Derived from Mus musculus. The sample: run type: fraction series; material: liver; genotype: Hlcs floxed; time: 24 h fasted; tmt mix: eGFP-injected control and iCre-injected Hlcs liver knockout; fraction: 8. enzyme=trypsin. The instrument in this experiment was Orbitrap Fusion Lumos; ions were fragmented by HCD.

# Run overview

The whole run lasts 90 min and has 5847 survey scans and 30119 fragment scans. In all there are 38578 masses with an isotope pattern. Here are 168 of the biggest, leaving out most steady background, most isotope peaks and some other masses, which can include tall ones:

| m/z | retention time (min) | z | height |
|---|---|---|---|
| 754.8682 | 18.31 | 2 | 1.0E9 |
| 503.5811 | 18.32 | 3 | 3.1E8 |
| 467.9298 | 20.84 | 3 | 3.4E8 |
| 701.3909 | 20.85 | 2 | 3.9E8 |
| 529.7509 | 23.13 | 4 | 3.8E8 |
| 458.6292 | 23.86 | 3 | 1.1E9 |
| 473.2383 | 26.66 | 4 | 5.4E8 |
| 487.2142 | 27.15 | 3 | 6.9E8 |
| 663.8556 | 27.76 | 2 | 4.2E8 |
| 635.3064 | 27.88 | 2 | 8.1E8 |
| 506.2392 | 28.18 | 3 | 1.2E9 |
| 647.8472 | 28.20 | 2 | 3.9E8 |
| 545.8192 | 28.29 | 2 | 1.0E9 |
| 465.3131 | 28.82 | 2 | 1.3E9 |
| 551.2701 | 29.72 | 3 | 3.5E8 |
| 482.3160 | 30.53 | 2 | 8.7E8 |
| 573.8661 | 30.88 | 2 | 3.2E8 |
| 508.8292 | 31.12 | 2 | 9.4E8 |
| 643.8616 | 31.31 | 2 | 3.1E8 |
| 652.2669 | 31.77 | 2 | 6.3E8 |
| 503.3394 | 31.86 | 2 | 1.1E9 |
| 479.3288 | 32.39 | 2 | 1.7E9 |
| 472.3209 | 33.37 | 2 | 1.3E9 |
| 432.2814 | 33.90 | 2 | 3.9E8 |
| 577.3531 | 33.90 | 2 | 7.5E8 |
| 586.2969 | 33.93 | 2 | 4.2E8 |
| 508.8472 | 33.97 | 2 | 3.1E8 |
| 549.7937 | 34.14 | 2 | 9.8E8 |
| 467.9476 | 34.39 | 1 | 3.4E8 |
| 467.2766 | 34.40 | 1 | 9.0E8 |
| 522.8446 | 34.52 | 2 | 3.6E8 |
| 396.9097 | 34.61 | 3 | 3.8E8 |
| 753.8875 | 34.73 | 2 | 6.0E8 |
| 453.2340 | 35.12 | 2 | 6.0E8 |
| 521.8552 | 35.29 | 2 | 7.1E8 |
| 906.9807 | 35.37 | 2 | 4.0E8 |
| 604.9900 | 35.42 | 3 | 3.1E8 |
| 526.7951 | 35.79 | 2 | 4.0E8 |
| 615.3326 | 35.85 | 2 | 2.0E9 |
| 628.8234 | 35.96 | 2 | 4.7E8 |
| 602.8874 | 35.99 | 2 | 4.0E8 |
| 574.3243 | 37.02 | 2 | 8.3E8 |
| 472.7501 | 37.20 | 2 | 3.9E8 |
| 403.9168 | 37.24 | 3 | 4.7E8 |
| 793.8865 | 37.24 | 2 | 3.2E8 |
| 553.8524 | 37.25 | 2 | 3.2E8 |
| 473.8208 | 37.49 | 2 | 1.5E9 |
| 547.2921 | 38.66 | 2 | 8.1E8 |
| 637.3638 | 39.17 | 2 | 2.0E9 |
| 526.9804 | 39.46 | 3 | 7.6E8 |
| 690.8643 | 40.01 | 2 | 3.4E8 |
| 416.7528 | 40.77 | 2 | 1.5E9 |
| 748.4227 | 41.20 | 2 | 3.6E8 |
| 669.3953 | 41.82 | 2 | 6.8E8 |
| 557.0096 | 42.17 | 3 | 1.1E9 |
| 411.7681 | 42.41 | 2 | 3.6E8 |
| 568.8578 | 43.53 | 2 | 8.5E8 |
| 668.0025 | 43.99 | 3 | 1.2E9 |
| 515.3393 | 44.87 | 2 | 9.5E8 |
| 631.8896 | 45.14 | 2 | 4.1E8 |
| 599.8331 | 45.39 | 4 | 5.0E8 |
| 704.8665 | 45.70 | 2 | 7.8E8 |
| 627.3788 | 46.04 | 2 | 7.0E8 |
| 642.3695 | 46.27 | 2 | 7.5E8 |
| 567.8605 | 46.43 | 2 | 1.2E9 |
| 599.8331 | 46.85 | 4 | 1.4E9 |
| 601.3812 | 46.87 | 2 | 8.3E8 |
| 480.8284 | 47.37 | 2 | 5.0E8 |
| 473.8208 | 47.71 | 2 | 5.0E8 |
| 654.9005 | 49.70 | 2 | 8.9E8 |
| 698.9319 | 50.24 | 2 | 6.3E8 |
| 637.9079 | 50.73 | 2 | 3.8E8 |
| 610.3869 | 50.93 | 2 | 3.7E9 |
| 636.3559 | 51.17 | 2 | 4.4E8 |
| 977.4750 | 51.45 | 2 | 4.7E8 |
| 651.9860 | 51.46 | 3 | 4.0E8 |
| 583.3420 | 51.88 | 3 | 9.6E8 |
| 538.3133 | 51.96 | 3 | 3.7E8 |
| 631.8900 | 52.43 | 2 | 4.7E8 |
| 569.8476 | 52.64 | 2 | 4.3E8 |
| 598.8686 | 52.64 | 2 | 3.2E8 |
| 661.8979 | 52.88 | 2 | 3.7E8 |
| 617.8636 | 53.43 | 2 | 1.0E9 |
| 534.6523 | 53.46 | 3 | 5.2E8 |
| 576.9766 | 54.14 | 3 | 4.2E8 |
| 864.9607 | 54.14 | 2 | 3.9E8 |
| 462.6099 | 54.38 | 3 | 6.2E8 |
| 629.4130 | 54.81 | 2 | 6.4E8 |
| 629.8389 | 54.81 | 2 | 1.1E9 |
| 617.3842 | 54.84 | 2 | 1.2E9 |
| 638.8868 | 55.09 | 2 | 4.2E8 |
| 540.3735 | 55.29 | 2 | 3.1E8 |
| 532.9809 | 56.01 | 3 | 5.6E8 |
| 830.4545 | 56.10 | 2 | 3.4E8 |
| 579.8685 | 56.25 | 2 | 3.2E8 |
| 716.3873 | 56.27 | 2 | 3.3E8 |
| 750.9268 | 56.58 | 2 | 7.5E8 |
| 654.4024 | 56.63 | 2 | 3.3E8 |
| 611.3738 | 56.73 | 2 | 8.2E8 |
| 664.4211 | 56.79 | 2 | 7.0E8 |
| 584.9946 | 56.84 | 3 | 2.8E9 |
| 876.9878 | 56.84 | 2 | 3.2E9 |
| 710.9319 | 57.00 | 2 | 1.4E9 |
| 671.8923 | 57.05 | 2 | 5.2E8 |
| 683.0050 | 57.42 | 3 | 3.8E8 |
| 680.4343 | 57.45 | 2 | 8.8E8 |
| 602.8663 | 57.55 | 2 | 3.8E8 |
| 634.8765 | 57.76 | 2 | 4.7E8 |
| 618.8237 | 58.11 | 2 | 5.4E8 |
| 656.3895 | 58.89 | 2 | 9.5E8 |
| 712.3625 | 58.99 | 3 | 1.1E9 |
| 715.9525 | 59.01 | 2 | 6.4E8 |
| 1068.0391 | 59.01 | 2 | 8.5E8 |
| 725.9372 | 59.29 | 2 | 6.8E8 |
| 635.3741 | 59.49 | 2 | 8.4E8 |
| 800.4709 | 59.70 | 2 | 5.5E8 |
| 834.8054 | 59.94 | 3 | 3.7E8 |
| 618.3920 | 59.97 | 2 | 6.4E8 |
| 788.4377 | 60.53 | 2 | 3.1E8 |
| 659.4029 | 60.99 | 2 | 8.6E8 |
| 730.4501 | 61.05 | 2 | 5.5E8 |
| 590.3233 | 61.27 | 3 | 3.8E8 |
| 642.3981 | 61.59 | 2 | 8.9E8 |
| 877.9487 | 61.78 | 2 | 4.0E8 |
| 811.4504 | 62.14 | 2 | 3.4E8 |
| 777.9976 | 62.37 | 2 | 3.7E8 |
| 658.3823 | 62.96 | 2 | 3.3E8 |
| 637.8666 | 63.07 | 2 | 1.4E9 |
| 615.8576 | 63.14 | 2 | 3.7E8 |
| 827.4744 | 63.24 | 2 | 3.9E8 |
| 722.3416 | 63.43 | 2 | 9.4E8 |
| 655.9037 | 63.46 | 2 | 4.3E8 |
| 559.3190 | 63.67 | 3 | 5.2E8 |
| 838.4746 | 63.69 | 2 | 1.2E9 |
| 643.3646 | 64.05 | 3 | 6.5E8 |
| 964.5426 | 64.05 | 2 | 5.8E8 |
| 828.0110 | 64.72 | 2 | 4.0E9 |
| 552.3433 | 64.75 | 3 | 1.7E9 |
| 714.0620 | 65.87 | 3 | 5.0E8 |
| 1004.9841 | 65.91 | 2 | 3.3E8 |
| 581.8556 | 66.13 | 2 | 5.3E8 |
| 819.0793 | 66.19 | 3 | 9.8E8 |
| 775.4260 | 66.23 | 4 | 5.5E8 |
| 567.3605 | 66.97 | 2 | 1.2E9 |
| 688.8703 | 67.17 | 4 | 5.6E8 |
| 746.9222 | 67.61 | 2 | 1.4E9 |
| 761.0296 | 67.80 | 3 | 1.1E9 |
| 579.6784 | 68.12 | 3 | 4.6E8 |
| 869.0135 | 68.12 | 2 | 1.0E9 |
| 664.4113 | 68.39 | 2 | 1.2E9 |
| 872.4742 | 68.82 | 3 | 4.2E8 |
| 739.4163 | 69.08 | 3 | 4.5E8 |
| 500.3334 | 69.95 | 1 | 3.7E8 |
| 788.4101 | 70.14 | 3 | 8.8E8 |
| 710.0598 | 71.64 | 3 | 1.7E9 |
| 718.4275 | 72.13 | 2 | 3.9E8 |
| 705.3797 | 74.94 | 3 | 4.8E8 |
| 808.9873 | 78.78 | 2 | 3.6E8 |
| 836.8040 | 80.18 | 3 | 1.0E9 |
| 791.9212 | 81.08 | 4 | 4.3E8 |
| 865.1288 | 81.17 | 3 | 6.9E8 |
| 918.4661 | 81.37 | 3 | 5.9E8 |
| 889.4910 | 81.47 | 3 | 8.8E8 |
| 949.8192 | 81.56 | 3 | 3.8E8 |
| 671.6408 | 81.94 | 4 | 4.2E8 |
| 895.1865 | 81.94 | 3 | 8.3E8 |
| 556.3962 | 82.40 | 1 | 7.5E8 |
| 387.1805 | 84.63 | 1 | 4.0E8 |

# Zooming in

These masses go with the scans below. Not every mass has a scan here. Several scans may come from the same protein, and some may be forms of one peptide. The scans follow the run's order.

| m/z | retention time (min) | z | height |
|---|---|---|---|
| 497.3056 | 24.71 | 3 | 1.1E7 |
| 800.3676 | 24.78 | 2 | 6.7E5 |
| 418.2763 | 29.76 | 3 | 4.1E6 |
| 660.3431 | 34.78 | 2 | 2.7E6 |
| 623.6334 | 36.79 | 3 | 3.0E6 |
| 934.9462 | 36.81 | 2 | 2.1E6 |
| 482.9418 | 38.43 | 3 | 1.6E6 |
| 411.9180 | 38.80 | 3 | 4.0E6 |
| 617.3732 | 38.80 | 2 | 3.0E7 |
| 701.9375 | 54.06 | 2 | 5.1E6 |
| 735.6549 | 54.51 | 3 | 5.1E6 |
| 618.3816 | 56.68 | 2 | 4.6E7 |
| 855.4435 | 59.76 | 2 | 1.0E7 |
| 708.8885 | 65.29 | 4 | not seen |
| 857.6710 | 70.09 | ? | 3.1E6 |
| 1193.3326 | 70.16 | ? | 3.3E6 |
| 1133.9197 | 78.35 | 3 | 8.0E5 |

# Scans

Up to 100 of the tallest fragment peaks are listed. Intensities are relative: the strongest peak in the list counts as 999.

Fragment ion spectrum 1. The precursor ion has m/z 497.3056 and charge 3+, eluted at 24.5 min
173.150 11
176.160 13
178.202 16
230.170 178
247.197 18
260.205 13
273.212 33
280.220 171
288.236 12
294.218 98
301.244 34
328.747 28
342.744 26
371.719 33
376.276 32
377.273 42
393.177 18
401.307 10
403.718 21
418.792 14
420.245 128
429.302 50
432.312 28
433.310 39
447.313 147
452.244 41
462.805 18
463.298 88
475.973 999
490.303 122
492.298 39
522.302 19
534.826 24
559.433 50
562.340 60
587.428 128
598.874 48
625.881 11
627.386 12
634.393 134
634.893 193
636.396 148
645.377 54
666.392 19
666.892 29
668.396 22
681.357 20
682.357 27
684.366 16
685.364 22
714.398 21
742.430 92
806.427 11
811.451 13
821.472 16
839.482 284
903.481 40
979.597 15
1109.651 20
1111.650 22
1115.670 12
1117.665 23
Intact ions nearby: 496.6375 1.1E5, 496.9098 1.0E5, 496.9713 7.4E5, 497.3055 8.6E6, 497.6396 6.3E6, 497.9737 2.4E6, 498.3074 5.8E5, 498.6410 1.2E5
Assignments: 376.276: y1 | 447.313: y2 | 562.340: y3 | 806.427: y5 | 403.718: y5^2+ | 903.481: y6 | 452.244: y6^2+ | 587.428: b1 | 294.218: b1^2+ | 342.744: b2^2+ | 522.302: b5^2+ | 429.302: y2-H2O | 645.377: y4-CH4SO | 742.430: y5-CH4SO | 371.719: y5-CH4SO^2+ | 839.482: y6-CH4SO | 420.245: y6-CH4SO^2+ | 979.597: b5-CH4SO | 559.433: a1 | 475.973: parent-CH4SO^3+ | 230.170: cleaved tag
Proposed peptide: [TMT6plex]-K[TMT6plex]PPM[Oxidation]DAK[TMT6plex]
Estimated probability: 0.99
Protein: Glutathione S-transferase A1 (Gsta1, P13745)

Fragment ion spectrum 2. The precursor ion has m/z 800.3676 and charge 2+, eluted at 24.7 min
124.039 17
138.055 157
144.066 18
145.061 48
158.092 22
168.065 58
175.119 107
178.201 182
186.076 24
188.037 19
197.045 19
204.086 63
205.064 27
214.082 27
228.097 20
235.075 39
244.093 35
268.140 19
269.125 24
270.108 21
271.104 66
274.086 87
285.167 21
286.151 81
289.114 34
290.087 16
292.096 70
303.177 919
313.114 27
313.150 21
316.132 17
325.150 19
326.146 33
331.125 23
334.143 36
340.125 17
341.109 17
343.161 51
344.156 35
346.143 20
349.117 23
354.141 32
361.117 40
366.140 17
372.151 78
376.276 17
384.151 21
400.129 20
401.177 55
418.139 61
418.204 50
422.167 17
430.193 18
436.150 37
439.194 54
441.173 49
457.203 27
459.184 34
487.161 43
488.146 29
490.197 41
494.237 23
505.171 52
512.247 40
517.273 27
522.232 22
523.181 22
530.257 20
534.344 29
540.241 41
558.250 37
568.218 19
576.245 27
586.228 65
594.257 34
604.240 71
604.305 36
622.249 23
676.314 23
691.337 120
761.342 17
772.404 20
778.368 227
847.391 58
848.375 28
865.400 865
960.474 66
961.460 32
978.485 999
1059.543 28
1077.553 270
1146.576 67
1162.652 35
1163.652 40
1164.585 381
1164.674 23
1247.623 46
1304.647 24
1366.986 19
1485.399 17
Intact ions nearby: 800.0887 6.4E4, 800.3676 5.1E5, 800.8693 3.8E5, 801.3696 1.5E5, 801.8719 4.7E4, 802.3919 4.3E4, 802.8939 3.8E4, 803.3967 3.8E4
Assignments: 175.119: y1 | 303.177: y2 | 418.204: y3 | 517.273: y4 | 604.305: y5 | 691.337: y6 | 778.368: y7 | 865.400: y8 | 978.485: y9 | 1077.553: y10 | 1164.585: y11 | 145.061: b2 | 289.114: b4 | 436.150: b5 | 523.181: b6 | 622.249: b7 | 158.092: y1-NH3 | 285.167: y2-H2O | 286.151: y2-NH3 | 401.177: y3-NH3 | 761.342: y7-NH3 | 847.391: y8-H2O | 848.375: y8-NH3 | 960.474: y9-H2O | 961.460: y9-NH3 | 1059.543: y10-H2O | 1146.576: y11-H2O | 1247.623: y12-CH4SO | 1304.647: y13-CH4SO | 676.314: y13-NH3^2+ | 214.082: b3-H2O | 271.104: b4-H2O | 372.151: b5-CH4SO | 418.139: b5-H2O | 459.184: b6-CH4SO | 505.171: b6-H2O | 558.250: b7-CH4SO | 604.240: b7-H2O | 594.257: a7 | 205.064: internal-GM[Oxidation] | 235.075: internal-M[Oxidation]S | 244.093: internal-DQ | 274.086: internal-SGM[Oxidation]-H2O | 292.096: internal-SGM[Oxidation] | 316.132: internal-M[Oxidation]SV-H2O | 334.143: internal-M[Oxidation]SV | 343.161: internal-VDQ | 349.117: internal-GSGM[Oxidation] | 430.193: internal-SVDQ
Proposed peptide: SGSGM[Oxidation]SVISSSSVDQR
Estimated probability: 0.99
Protein: Intersectin-1 (Itsn1, Q9Z0R4)

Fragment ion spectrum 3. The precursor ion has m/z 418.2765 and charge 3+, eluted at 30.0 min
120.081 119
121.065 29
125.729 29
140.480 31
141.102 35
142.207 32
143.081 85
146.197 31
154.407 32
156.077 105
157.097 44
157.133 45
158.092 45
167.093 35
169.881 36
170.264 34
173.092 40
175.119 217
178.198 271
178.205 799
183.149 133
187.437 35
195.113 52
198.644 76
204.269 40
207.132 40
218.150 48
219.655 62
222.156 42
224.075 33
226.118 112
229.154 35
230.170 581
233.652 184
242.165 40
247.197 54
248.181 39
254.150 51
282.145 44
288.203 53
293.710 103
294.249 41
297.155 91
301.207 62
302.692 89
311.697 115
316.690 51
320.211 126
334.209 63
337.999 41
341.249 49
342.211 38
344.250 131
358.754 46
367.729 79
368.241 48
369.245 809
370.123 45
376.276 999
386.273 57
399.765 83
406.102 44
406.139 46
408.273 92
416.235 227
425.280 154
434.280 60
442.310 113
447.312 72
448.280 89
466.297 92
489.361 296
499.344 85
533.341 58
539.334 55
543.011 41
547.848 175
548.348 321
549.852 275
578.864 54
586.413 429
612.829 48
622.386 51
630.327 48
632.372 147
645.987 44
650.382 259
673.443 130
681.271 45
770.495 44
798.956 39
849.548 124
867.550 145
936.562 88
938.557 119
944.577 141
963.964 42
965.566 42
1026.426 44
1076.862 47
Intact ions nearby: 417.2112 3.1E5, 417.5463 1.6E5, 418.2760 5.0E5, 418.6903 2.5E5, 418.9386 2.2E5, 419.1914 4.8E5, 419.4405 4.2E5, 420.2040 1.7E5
Assignments: 376.276: y1 | 489.361: y2 | 586.413: y3 | 293.710: y3^2+ | 673.443: y4 | 770.495: y5 | 867.550: y6 | 434.280: y6^2+ | 386.273: b1 | 242.165: b2^2+ | 334.209: b4^2+ | 849.548: y6-H2O | 466.297: b2-NH3 | 233.652: b2-NH3^2+ | 650.382: b4-NH3 | 282.145: internal-PPS | 230.170: cleaved tag
Proposed peptide: [TMT6plex]-RPPSPIK[TMT6plex]
Estimated probability: 0.95
Protein: Ubiquitin-like modifier-activating enzyme 6 (Uba6, Q8C7R4) (or a close relative)

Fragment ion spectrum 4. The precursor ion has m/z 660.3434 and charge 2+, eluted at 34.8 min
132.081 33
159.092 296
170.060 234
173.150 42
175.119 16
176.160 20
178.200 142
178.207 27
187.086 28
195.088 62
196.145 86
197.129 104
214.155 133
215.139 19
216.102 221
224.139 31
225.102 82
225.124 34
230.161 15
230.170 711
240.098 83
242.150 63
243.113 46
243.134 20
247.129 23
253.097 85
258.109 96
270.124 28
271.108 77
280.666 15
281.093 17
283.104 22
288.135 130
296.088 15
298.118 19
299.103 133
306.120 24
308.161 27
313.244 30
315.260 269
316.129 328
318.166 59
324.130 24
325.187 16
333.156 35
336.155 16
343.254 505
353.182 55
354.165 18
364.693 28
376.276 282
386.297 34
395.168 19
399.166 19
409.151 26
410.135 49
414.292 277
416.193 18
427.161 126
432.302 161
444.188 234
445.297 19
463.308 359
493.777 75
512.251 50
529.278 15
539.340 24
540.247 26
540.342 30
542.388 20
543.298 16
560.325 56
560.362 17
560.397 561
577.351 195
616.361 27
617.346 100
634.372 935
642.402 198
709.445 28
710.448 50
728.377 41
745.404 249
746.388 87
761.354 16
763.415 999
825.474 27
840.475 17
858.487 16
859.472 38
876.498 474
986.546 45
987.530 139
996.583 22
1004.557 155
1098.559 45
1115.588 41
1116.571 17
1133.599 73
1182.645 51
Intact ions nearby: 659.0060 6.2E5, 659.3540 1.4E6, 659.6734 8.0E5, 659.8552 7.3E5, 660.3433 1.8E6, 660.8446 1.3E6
Assignments: 376.276: y1 | 463.308: y2 | 577.351: y3 | 634.372: y4 | 763.415: y5 | 876.498: y6 | 1004.557: y7 | 1133.599: y8 | 316.129: b2 | 444.188: b3 | 445.297: y2-H2O | 560.325: y3-NH3 | 616.361: y4-H2O | 617.346: y4-NH3 | 745.404: y5-H2O | 746.388: y5-NH3 | 858.487: y6-H2O | 859.472: y6-NH3 | 986.546: y7-H2O | 987.530: y7-NH3 | 493.777: y7-H2O^2+ | 1115.588: y8-H2O | 1116.571: y8-NH3 | 298.118: b2-H2O | 427.161: b3-NH3 | 540.247: b4-NH3 | 288.135: a2 | 416.193: a3 | 214.155: internal-QI-CO | 215.139: internal-IE-CO | 225.124: internal-IE-H2O | 240.098: internal-EQ-H2O | 242.150: internal-QI | 243.134: internal-IE | 258.109: internal-EQ | 159.092: W immonium | 230.170: cleaved tag
Proposed peptide: WEQIEGNSK[TMT6plex]
Estimated probability: 0.99
Protein: Polypeptide N-acetylgalactosaminyltransferase 2 (Galnt2, Q6PB93)

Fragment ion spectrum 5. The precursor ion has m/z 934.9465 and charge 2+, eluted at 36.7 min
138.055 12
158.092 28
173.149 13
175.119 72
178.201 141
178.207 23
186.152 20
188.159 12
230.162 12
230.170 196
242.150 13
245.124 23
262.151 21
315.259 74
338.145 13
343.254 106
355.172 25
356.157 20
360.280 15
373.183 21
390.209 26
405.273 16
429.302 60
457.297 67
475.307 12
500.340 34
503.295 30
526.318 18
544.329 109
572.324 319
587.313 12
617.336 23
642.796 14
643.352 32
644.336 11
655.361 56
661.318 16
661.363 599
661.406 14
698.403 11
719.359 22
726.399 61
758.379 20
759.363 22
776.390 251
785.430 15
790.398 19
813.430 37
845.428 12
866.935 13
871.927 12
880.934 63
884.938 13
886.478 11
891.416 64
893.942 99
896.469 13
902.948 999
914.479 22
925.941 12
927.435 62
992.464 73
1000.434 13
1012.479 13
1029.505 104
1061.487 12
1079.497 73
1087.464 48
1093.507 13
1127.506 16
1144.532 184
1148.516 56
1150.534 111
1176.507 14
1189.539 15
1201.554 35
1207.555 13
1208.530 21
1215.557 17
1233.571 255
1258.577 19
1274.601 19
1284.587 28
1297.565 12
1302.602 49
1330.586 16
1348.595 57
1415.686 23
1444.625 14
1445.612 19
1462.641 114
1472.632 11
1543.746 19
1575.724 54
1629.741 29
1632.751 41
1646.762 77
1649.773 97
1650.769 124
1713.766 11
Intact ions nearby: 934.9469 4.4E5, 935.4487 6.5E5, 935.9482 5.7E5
Assignments: 175.119: y1 | 262.151: y2 | 390.209: y3 | 503.295: y4 | 661.363: y6 | 776.390: y7 | 891.416: y8 | 992.464: y9 | 1079.497: y10 | 1150.534: y11 | 1297.565: y12 | 343.254: b1 | 457.297: b2 | 572.324: b3 | 719.359: b4 | 790.398: b5 | 1093.507: b8 | 1208.530: b9 | 158.092: y1-NH3 | 245.124: y2-NH3 | 373.183: y3-NH3 | 587.313: y5-NH3 | 643.352: y6-H2O | 644.336: y6-NH3 | 758.379: y7-H2O | 759.363: y7-NH3 | 1061.487: y10-H2O | 1233.571: y12-CH4SO | 1462.641: y14-CH4SO | 655.361: b4-CH4SO | 726.399: b5-CH4SO | 813.430: b6-CH4SO | 914.479: b7-CH4SO | 1029.505: b8-CH4SO | 1144.532: b9-CH4SO | 1201.554: b10-CH4SO | 1302.602: b11-CH4SO | 1348.595: b11-H2O | 1415.686: b12-CH4SO | 1543.746: b13-CH4SO | 315.259: a1 | 429.302: a2 | 544.329: a3 | 902.948: parent-CH4SO^2+ | 925.941: parent-H2O^2+ | 242.150: internal-LQ | 230.170: cleaved tag
Proposed peptide: [TMT6plex]-LNDM[Oxidation]ASTDDGTLQSR
Estimated probability: 0.99
Protein: Ran-binding protein 3 (Ranbp3, Q9CT10)

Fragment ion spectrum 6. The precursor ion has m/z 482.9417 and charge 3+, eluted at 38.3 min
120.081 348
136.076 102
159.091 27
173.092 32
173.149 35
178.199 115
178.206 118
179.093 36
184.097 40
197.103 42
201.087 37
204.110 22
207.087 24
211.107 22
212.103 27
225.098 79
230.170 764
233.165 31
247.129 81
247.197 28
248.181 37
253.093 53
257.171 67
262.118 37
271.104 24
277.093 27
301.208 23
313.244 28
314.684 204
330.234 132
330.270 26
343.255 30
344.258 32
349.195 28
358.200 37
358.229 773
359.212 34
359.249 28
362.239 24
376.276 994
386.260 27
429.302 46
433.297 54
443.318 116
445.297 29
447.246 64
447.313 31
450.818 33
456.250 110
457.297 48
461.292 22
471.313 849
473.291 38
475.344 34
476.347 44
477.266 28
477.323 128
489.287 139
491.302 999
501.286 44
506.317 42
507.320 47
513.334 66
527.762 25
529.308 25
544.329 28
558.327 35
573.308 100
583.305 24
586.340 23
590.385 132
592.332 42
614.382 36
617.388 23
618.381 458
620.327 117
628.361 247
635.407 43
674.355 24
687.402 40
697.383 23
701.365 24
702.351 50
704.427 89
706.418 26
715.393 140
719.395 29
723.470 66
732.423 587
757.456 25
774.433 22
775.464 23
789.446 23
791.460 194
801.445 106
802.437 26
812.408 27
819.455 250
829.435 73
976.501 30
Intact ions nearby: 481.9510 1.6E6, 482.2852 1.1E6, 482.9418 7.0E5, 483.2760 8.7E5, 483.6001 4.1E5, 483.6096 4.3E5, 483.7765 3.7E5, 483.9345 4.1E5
Assignments: 376.276: y1 | 491.302: y2 | 628.361: y3 | 314.684: y3^2+ | 715.393: y4 | 358.200: y4^2+ | 829.435: y5 | 976.501: y6 | 358.229: b1 | 471.313: b2 | 618.381: b3 | 732.423: b4 | 819.455: b5 | 359.249: y1-NH3 | 473.291: y2-H2O | 697.383: y4-H2O | 349.195: y4-H2O^2+ | 812.408: y5-NH3 | 801.445: b5-H2O | 802.437: b5-NH3 | 527.762: b7-NH3^2+ | 330.234: a1 | 443.318: a2 | 590.385: a3 | 704.427: a4 | 791.460: a5 | 477.266: parent-NH3^3+ | 197.103: internal-SH-CO | 207.087: internal-SH-H2O | 225.098: internal-SH | 253.093: internal-HD | 262.118: internal-FN | 120.081: F immonium | 230.170: cleaved tag
Proposed peptide: [TMT6plex]-QLFNSHDK[TMT6plex]
Estimated probability: 0.99
Protein: Intersectin-1 (Itsn1, Q9Z0R4)

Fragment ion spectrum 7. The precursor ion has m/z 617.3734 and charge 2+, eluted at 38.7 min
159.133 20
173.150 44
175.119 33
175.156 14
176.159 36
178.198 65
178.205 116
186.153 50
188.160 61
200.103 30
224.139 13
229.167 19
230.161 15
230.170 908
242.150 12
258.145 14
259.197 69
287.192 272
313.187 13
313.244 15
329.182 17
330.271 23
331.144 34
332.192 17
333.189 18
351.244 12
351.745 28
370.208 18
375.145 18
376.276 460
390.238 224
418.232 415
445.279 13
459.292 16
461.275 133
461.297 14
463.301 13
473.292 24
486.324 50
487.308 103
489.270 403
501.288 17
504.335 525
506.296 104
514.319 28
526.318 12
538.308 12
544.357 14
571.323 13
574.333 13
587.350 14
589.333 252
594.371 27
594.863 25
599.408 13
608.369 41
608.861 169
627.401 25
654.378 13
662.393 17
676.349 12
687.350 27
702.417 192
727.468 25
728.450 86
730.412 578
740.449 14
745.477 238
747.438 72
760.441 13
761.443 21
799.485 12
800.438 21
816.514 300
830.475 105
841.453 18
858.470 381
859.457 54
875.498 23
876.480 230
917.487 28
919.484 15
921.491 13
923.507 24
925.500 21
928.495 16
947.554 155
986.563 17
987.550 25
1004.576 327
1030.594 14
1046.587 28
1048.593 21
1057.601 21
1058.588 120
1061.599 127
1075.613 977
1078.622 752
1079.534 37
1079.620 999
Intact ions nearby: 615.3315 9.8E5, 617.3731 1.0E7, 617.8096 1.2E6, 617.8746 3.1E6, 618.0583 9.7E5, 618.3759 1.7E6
Assignments: 376.276: y1 | 504.335: y2 | 745.477: y4 | 816.514: y5 | 947.554: y6 | 287.192: b1 | 418.232: b2 | 489.270: b3 | 730.412: b5 | 858.470: b6 | 486.324: y2-H2O | 487.308: y2-NH3 | 599.408: y3-H2O | 727.468: y4-H2O | 728.450: y4-NH3 | 799.485: y5-NH3 | 259.197: a1 | 390.238: a2 | 461.275: a3 | 702.417: a5 | 830.475: a6 | 608.369: parent-H2O^2+ | 608.861: parent-NH3^2+ | 200.103: internal-AQ | 242.150: internal-QI | 313.187: internal-AQI | 331.144: internal-MAQ | 370.208: internal-QIQ | 230.170: cleaved tag
Proposed peptide: [TMT6plex]-GMAQIQK[TMT6plex]
Estimated probability: 0.90
Protein: Trans-1,2-dihydrobenzene-1,2-diol dehydrogenase (Dhdh, Q9DBB8)

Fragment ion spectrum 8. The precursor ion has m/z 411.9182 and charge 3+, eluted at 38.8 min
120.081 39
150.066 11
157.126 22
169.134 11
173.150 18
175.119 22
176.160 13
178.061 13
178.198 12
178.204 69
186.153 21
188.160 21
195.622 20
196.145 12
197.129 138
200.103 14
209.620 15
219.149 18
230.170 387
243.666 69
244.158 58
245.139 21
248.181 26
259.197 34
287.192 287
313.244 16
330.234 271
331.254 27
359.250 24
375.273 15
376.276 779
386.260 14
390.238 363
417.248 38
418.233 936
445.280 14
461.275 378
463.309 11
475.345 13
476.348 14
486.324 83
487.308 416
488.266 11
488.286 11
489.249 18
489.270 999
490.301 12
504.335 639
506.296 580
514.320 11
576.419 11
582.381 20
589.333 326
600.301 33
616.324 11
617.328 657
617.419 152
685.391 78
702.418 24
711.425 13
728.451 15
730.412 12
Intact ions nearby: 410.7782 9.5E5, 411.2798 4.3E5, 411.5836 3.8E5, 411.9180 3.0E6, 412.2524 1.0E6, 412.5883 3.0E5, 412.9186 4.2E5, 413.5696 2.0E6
The same neutral mass as scan 7, at another charge and at about the same time. Recurring here: scan 7's b1, b2, b3, b5, y1 and y2.
Assignments: 376.276: y1 | 504.335: y2 | 617.419: y3 | 287.192: b1 | 418.233: b2 | 489.270: b3 | 617.328: b4 | 730.412: b5 | 359.250: y1-NH3 | 486.324: y2-H2O | 487.308: y2-NH3 | 244.158: y2-NH3^2+ | 728.451: y4-NH3 | 600.301: b4-NH3 | 259.197: a1 | 390.238: a2 | 461.275: a3 | 589.333: a4 | 702.418: a5 | 200.103: internal-AQ | 230.170: cleaved tag
Proposed peptide: [TMT6plex]-GMAQIQK[TMT6plex]
Estimated probability: 0.99
Protein: Trans-1,2-dihydrobenzene-1,2-diol dehydrogenase (Dhdh, Q9DBB8)

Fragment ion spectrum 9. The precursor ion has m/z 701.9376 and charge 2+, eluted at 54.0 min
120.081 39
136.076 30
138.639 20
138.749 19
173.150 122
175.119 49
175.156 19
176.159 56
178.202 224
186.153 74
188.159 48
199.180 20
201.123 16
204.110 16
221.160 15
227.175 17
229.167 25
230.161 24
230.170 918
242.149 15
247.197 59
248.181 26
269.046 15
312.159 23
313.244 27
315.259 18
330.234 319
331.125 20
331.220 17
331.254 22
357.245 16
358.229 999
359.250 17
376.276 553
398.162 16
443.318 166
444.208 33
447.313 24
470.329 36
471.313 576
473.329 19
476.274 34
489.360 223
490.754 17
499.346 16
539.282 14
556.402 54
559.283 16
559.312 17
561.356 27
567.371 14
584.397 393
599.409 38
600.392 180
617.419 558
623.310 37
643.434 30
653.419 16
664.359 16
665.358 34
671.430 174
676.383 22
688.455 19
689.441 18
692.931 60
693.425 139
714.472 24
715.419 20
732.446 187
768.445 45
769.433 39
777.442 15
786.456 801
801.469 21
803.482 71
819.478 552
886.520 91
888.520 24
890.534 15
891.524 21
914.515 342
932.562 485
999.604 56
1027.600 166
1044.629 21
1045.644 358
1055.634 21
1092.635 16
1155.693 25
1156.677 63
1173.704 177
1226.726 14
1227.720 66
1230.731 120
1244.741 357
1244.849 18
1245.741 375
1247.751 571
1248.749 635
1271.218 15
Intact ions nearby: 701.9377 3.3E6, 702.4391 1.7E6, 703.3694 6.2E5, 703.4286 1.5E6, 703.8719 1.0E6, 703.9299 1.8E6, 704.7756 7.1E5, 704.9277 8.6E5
Assignments: 376.276: y1 | 489.360: y2 | 617.419: y3 | 732.446: y4 | 819.478: y5 | 932.562: y6 | 1045.644: y7 | 358.229: b1 | 471.313: b2 | 584.397: b3 | 671.430: b4 | 786.456: b5 | 914.515: b6 | 1027.600: b7 | 359.250: y1-NH3 | 599.409: y3-H2O | 600.392: y3-NH3 | 715.419: y4-NH3 | 801.469: y5-H2O | 567.371: b3-NH3 | 653.419: b4-H2O | 768.445: b5-H2O | 769.433: b5-NH3 | 330.234: a1 | 443.318: a2 | 556.402: a3 | 643.434: a4 | 886.520: a6 | 999.604: a7 | 692.931: parent-H2O^2+ | 693.425: parent-NH3^2+ | 199.180: internal-IL-CO | 201.123: internal-LS | 227.175: internal-IL | 242.149: internal-QL | 331.125: internal-SDQ | 444.208: internal-LSDQ | 230.170: cleaved tag
Proposed peptide: [TMT6plex]-QILSDQLK[TMT6plex]
Estimated probability: 0.99
Protein: Intersectin-1 (Itsn1, Q9Z0R4)

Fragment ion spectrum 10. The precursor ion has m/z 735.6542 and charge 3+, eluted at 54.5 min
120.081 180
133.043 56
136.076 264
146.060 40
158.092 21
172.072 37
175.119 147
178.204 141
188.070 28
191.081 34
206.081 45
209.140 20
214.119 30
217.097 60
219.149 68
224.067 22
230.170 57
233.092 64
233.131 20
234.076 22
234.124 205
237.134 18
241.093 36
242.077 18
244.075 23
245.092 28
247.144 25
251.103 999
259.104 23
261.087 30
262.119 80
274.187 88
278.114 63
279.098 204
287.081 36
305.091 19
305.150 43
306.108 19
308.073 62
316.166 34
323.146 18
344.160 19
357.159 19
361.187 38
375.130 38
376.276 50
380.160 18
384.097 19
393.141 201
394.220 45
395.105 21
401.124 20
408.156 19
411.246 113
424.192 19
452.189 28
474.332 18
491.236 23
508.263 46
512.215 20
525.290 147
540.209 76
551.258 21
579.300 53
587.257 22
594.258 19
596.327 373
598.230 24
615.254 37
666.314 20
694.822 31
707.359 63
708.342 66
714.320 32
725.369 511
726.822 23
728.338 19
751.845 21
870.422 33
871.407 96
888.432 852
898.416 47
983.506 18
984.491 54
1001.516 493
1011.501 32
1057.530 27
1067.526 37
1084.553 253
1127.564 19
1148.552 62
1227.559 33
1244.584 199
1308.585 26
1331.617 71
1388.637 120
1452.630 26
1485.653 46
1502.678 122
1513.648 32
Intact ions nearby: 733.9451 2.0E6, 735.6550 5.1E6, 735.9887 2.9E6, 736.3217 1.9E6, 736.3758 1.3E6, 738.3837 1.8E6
Assignments: 175.119: y1 | 274.187: y2 | 411.246: y3 | 525.290: y4 | 596.327: y5 | 725.369: y6 | 888.432: y7 | 1001.516: y8 | 1148.552: y9 | 1308.585: y10 | 1452.630: y12 | 726.822: y12^2+ | 279.098: b2 | 393.141: b3 | 540.209: b4 | 158.092: y1-NH3 | 394.220: y3-NH3 | 508.263: y4-NH3 | 579.300: y5-NH3 | 707.359: y6-H2O | 708.342: y6-NH3 | 870.422: y7-H2O | 871.407: y7-NH3 | 983.506: y8-H2O | 984.491: y8-NH3 | 1084.553: y9-CH4SO | 1244.584: y10-CH4SO | 1331.617: y11-CH4SO | 1388.637: y12-CH4SO | 694.822: y12-CH4SO^2+ | 1502.678: y13-CH4SO | 261.087: b2-H2O | 375.130: b3-H2O | 251.103: a2 | 512.215: a4 | 714.320: parent-CH4SO^3+ | 172.072: internal-NG | 209.140: internal-HV-CO | 214.119: internal-VN | 219.149: internal-FV-CO | 234.124: internal-NF-CO | 237.134: internal-HV | 241.093: internal-NGS-H2O | 247.144: internal-FV | 259.104: internal-NGS | 262.119: internal-NF | 278.114: internal-YN | 287.081: internal-GSC[Carbamidomethyl]-H2O | 305.091: internal-GSC[Carbamidomethyl] | 308.073: internal-C[Carbamidomethyl]M[Oxidation] | 323.146: internal-ANH | 361.187: internal-NFV | 395.105: internal-SC[Carbamidomethyl]M[Oxidation] | 424.192: internal-M[Oxidation]LY | 452.189: internal-EANH | 120.081: F immonium | 133.043: C(cam) immonium | 136.076: Y immonium
Proposed peptide: DYNFVNGSC[Carbamidomethyl]M[Oxidation]LYEANHVR
Estimated probability: 0.99
Protein: Trans-1,2-dihydrobenzene-1,2-diol dehydrogenase (Dhdh, Q9DBB8)

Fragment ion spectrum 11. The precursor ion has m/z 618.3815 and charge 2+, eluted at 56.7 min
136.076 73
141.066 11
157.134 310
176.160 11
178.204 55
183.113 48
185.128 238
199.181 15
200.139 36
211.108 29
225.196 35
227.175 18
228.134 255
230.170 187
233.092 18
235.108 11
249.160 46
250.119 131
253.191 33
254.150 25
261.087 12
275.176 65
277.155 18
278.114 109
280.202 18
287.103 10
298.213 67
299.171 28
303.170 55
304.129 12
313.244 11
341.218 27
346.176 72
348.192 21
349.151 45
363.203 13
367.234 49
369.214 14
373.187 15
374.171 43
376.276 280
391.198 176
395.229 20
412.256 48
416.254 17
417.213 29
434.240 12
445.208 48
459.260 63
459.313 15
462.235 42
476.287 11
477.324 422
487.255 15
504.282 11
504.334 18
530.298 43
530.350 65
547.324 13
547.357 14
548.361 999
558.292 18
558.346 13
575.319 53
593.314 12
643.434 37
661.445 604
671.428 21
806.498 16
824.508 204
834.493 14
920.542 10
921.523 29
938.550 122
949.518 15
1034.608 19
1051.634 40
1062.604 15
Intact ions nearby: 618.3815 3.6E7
Assignments: 376.276: y1 | 477.324: y2 | 548.361: y3 | 661.445: y4 | 824.508: y5 | 938.550: y6 | 1051.634: y7 | 185.128: b2 | 298.213: b3 | 412.256: b4 | 575.319: b5 | 459.313: y2-H2O | 530.350: y3-H2O | 643.434: y4-H2O | 806.498: y5-H2O | 920.542: y6-H2O | 921.523: y6-NH3 | 1034.608: y7-NH3 | 280.202: b3-H2O | 395.229: b4-NH3 | 558.292: b5-NH3 | 157.134: a2 | 547.324: a5 | 199.181: internal-IL-CO | 200.139: internal-LN-CO | 227.175: internal-IL | 228.134: internal-LN | 249.160: internal-YI-CO | 250.119: internal-NY-CO | 277.155: internal-YI | 278.114: internal-NY | 341.218: internal-ILN | 348.192: internal-YIA | 391.198: internal-LNY | 462.235: internal-NYIA | 504.282: internal-ILNY | 136.076: Y immonium | 230.170: cleaved tag
Proposed peptide: AILNYIATK[TMT6plex]
Estimated probability: 0.99
Protein: Glutathione S-transferase A1 (Gsta1, P13745) (or a close relative)

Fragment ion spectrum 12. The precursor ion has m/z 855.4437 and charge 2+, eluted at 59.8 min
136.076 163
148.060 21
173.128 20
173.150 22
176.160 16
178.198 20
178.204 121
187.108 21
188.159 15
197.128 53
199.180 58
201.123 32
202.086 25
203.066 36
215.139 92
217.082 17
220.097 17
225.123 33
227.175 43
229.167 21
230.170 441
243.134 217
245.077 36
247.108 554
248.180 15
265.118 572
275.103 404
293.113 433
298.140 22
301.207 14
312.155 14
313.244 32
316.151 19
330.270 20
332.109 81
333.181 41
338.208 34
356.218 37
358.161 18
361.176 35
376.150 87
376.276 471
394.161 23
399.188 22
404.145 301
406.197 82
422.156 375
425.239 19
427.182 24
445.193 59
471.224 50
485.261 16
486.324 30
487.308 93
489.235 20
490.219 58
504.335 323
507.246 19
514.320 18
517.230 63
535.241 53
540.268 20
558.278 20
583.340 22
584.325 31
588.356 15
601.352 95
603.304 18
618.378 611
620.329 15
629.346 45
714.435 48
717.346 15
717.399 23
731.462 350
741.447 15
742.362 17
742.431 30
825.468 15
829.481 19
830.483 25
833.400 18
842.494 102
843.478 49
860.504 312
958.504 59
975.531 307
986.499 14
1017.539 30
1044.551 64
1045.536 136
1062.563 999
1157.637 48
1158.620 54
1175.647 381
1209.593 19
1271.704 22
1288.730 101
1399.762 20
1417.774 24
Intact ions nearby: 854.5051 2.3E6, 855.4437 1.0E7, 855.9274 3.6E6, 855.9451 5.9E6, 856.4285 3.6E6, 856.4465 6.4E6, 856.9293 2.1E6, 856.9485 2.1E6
Assignments: 376.276: y1 | 504.335: y2 | 618.378: y3 | 731.462: y4 | 860.504: y5 | 975.531: y6 | 1062.563: y7 | 1175.647: y8 | 1288.730: y9 | 1417.774: y10 | 293.113: b2 | 422.156: b3 | 535.241: b4 | 486.324: y2-H2O | 487.308: y2-NH3 | 601.352: y3-NH3 | 714.435: y4-NH3 | 842.494: y5-H2O | 843.478: y5-NH3 | 958.504: y6-NH3 | 1044.551: y7-H2O | 1045.536: y7-NH3 | 1157.637: y8-H2O | 1158.620: y8-NH3 | 1271.704: y9-NH3 | 1399.762: y10-H2O | 275.103: b2-H2O | 404.145: b3-H2O | 517.230: b4-H2O | 717.346: b6-H2O | 265.118: a2 | 394.161: a3 | 507.246: a4 | 173.128: internal-LS-CO | 199.180: internal-LL-CO | 201.123: internal-LS | 203.066: internal-SD | 215.139: internal-EL-CO | 217.082: internal-DE-CO | 225.123: internal-EL-H2O | 227.175: internal-LL | 243.134: internal-EL | 245.077: internal-DE | 298.140: internal-LSD-H2O | 316.151: internal-LSD | 332.109: internal-SDE | 338.208: internal-ELL-H2O | 356.218: internal-ELL | 358.161: internal-DEL | 406.197: internal-YEL | 445.193: internal-LSDE | 136.076: Y immonium | 230.170: cleaved tag
Proposed peptide: EYELLSDELNQK[TMT6plex]
Estimated probability: 0.99
Protein: Kinesin-1 heavy chain (Kif5b, Q61768)

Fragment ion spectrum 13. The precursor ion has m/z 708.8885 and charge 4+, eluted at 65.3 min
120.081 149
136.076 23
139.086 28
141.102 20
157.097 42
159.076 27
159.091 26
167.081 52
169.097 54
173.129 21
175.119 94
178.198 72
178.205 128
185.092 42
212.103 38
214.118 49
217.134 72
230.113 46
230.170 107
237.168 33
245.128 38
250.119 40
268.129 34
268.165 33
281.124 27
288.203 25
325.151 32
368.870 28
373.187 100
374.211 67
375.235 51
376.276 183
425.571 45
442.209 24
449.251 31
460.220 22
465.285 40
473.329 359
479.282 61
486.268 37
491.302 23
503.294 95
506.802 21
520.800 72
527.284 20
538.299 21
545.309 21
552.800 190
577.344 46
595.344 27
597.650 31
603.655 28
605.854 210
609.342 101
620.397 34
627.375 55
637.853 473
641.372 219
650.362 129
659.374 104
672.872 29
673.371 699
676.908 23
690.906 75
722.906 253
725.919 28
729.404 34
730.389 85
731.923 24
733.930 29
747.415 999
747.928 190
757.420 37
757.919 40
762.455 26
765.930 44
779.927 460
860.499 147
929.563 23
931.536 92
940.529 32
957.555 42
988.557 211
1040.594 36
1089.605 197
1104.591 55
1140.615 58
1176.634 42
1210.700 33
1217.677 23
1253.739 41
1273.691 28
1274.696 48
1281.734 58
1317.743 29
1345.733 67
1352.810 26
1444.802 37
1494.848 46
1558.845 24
Assignments: 175.119: y1 | 288.203: y2 | 375.235: y3 | 503.294: y4 | 650.362: y5 | 747.415: y6 | 374.211: y6^2+ | 860.499: y7 | 931.536: y8 | 988.557: y9 | 1089.605: y10 | 545.309: y10^2+ | 1176.634: y11 | 1273.691: y12 | 957.555: b6 | 479.282: b6^2+ | 1104.591: b7 | 552.800: b7^2+ | 1217.677: b8 | 609.342: b8^2+ | 1274.696: b9 | 637.853: b9^2+ | 1345.733: b10 | 673.371: b10^2+ | 1444.802: b11 | 722.906: b11^2+ | 1558.845: b12 | 779.927: b12^2+ | 486.268: y4-NH3 | 729.404: y6-H2O | 730.389: y6-NH3 | 940.529: b6-NH3 | 1040.594: b7-CH4SO | 1210.700: b9-CH4SO | 1281.734: b10-CH4SO | 1494.848: b12-CH4SO | 929.563: a6 | 1317.743: a10 | 157.097: internal-PS-CO | 159.076: internal-TG | 167.081: internal-PS-H2O | 185.092: internal-PS | 212.103: internal-NP | 214.118: internal-VN | 217.134: internal-PF-CO | 230.113: internal-TGA | 245.128: internal-PF | 373.187: internal-PFQ | 460.220: internal-PFQS | 527.284: internal-PSTGAL | 120.081: F immonium | 230.170: cleaved tag
Proposed peptide: [TMT6plex]-IREESLM[Oxidation]LGAVNPSTGALPFQSLR via the M+1 peak
Estimated probability: 0.99
Protein: Guanidino acid hydrolase, mitochondrial (Agmat, A2AS89)

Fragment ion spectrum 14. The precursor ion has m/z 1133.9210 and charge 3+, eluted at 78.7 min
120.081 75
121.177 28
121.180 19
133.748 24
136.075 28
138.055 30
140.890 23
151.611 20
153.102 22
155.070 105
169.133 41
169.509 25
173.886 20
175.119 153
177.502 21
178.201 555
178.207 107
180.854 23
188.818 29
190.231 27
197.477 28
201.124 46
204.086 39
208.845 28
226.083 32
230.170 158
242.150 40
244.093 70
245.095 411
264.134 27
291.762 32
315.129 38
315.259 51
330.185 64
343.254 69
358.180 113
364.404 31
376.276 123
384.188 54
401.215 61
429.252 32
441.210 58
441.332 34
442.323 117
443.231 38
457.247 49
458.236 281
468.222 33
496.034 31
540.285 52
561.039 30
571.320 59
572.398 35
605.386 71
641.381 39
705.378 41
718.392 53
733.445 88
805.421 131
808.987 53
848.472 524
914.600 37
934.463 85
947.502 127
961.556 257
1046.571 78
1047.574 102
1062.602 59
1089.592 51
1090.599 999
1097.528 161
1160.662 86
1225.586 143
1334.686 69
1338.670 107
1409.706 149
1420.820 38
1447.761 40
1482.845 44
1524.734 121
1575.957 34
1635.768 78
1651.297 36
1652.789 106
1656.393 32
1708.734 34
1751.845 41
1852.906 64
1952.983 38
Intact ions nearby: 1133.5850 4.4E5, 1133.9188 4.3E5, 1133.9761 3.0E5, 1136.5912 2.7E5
Assignments: none
Proposed peptide: no reliable match
Part of the spectrum fits: [TMT6plex]-IVYQDIEPM[Oxidation]IVTVQDALQYESFIGPER, charge 3, m/z 1133.58; its peaks: 175.119: y1 | 401.215: y3 | 442.323: b2 | 458.236: y4 | 571.320: y5 | 605.386: b3 | 718.392: y6 | 733.445: b4 | 805.421: y7 | 848.472: b5 | 934.463: y8 | 961.556: b6 | 1090.599: b7 | 1097.528: y9 | 1225.586: y10 | 1334.686: b9 | 1338.670: y11 | 1409.706: y12 | 1447.761: b10 | 1524.734: y13 | 1652.789: y14 | 1852.906: y16

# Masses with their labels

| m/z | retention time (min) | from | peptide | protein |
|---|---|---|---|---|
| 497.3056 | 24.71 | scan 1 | [TMT6plex]-K[TMT6plex]PPM[Oxidation]DAK[TMT6plex] | Gsta1 |
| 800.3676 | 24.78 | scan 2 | SGSGM[Oxidation]SVISSSSVDQR | Itsn1 |
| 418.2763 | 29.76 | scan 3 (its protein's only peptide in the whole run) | [TMT6plex]-RPPSPIK[TMT6plex] | Uba6 (or a close relative) (rests on one peptide) |
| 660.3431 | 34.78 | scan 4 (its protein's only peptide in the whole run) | WEQIEGNSK[TMT6plex] | Galnt2 (rests on one peptide) |
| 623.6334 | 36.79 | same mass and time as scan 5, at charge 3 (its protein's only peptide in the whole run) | [TMT6plex]-LNDM[Oxidation]ASTDDGTLQSR | Ranbp3 (rests on one peptide) |
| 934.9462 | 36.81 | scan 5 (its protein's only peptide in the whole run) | [TMT6plex]-LNDM[Oxidation]ASTDDGTLQSR | Ranbp3 (rests on one peptide) |
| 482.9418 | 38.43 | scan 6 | [TMT6plex]-QLFNSHDK[TMT6plex] | Itsn1 |
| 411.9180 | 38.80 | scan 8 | [TMT6plex]-GMAQIQK[TMT6plex] | Dhdh |
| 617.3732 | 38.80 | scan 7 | [TMT6plex]-GMAQIQK[TMT6plex] | Dhdh |
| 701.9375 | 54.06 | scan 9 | [TMT6plex]-QILSDQLK[TMT6plex] | Itsn1 |
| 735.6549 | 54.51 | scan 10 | DYNFVNGSC[Carbamidomethyl]M[Oxidation]LYEANHVR | Dhdh |
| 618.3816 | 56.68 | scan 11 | AILNYIATK[TMT6plex] | Gsta1 (or a close relative) |
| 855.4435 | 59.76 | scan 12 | EYELLSDELNQK[TMT6plex] | Kif5b |
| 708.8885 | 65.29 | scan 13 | [TMT6plex]-IREESLM[Oxidation]LGAVNPSTGALPFQSLR via the M+1 peak | Agmat |
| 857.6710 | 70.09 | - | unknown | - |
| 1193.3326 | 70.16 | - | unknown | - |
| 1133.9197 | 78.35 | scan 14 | unknown | - |

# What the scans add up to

- Scans 1 and 11: 2 peptides of Glutathione S-transferase A1 (Gsta1, P13745). These scans cover residues 70-78 and 205-211 of its 223 residues. 1 of the peptides could also come from a close relative.
- Scans 2, 6 and 9: 3 peptides of Intersectin-1 (Itsn1, Q9Z0R4). These scans cover residues 227-234, 313-328 and 545-552 of its 1714 residues.
- Scans 7, 8 and 10: 2 peptides of Trans-1,2-dihydrobenzene-1,2-diol dehydrogenase (Dhdh, Q9DBB8). These scans cover residues 245-251 and 275-292 of its 333 residues.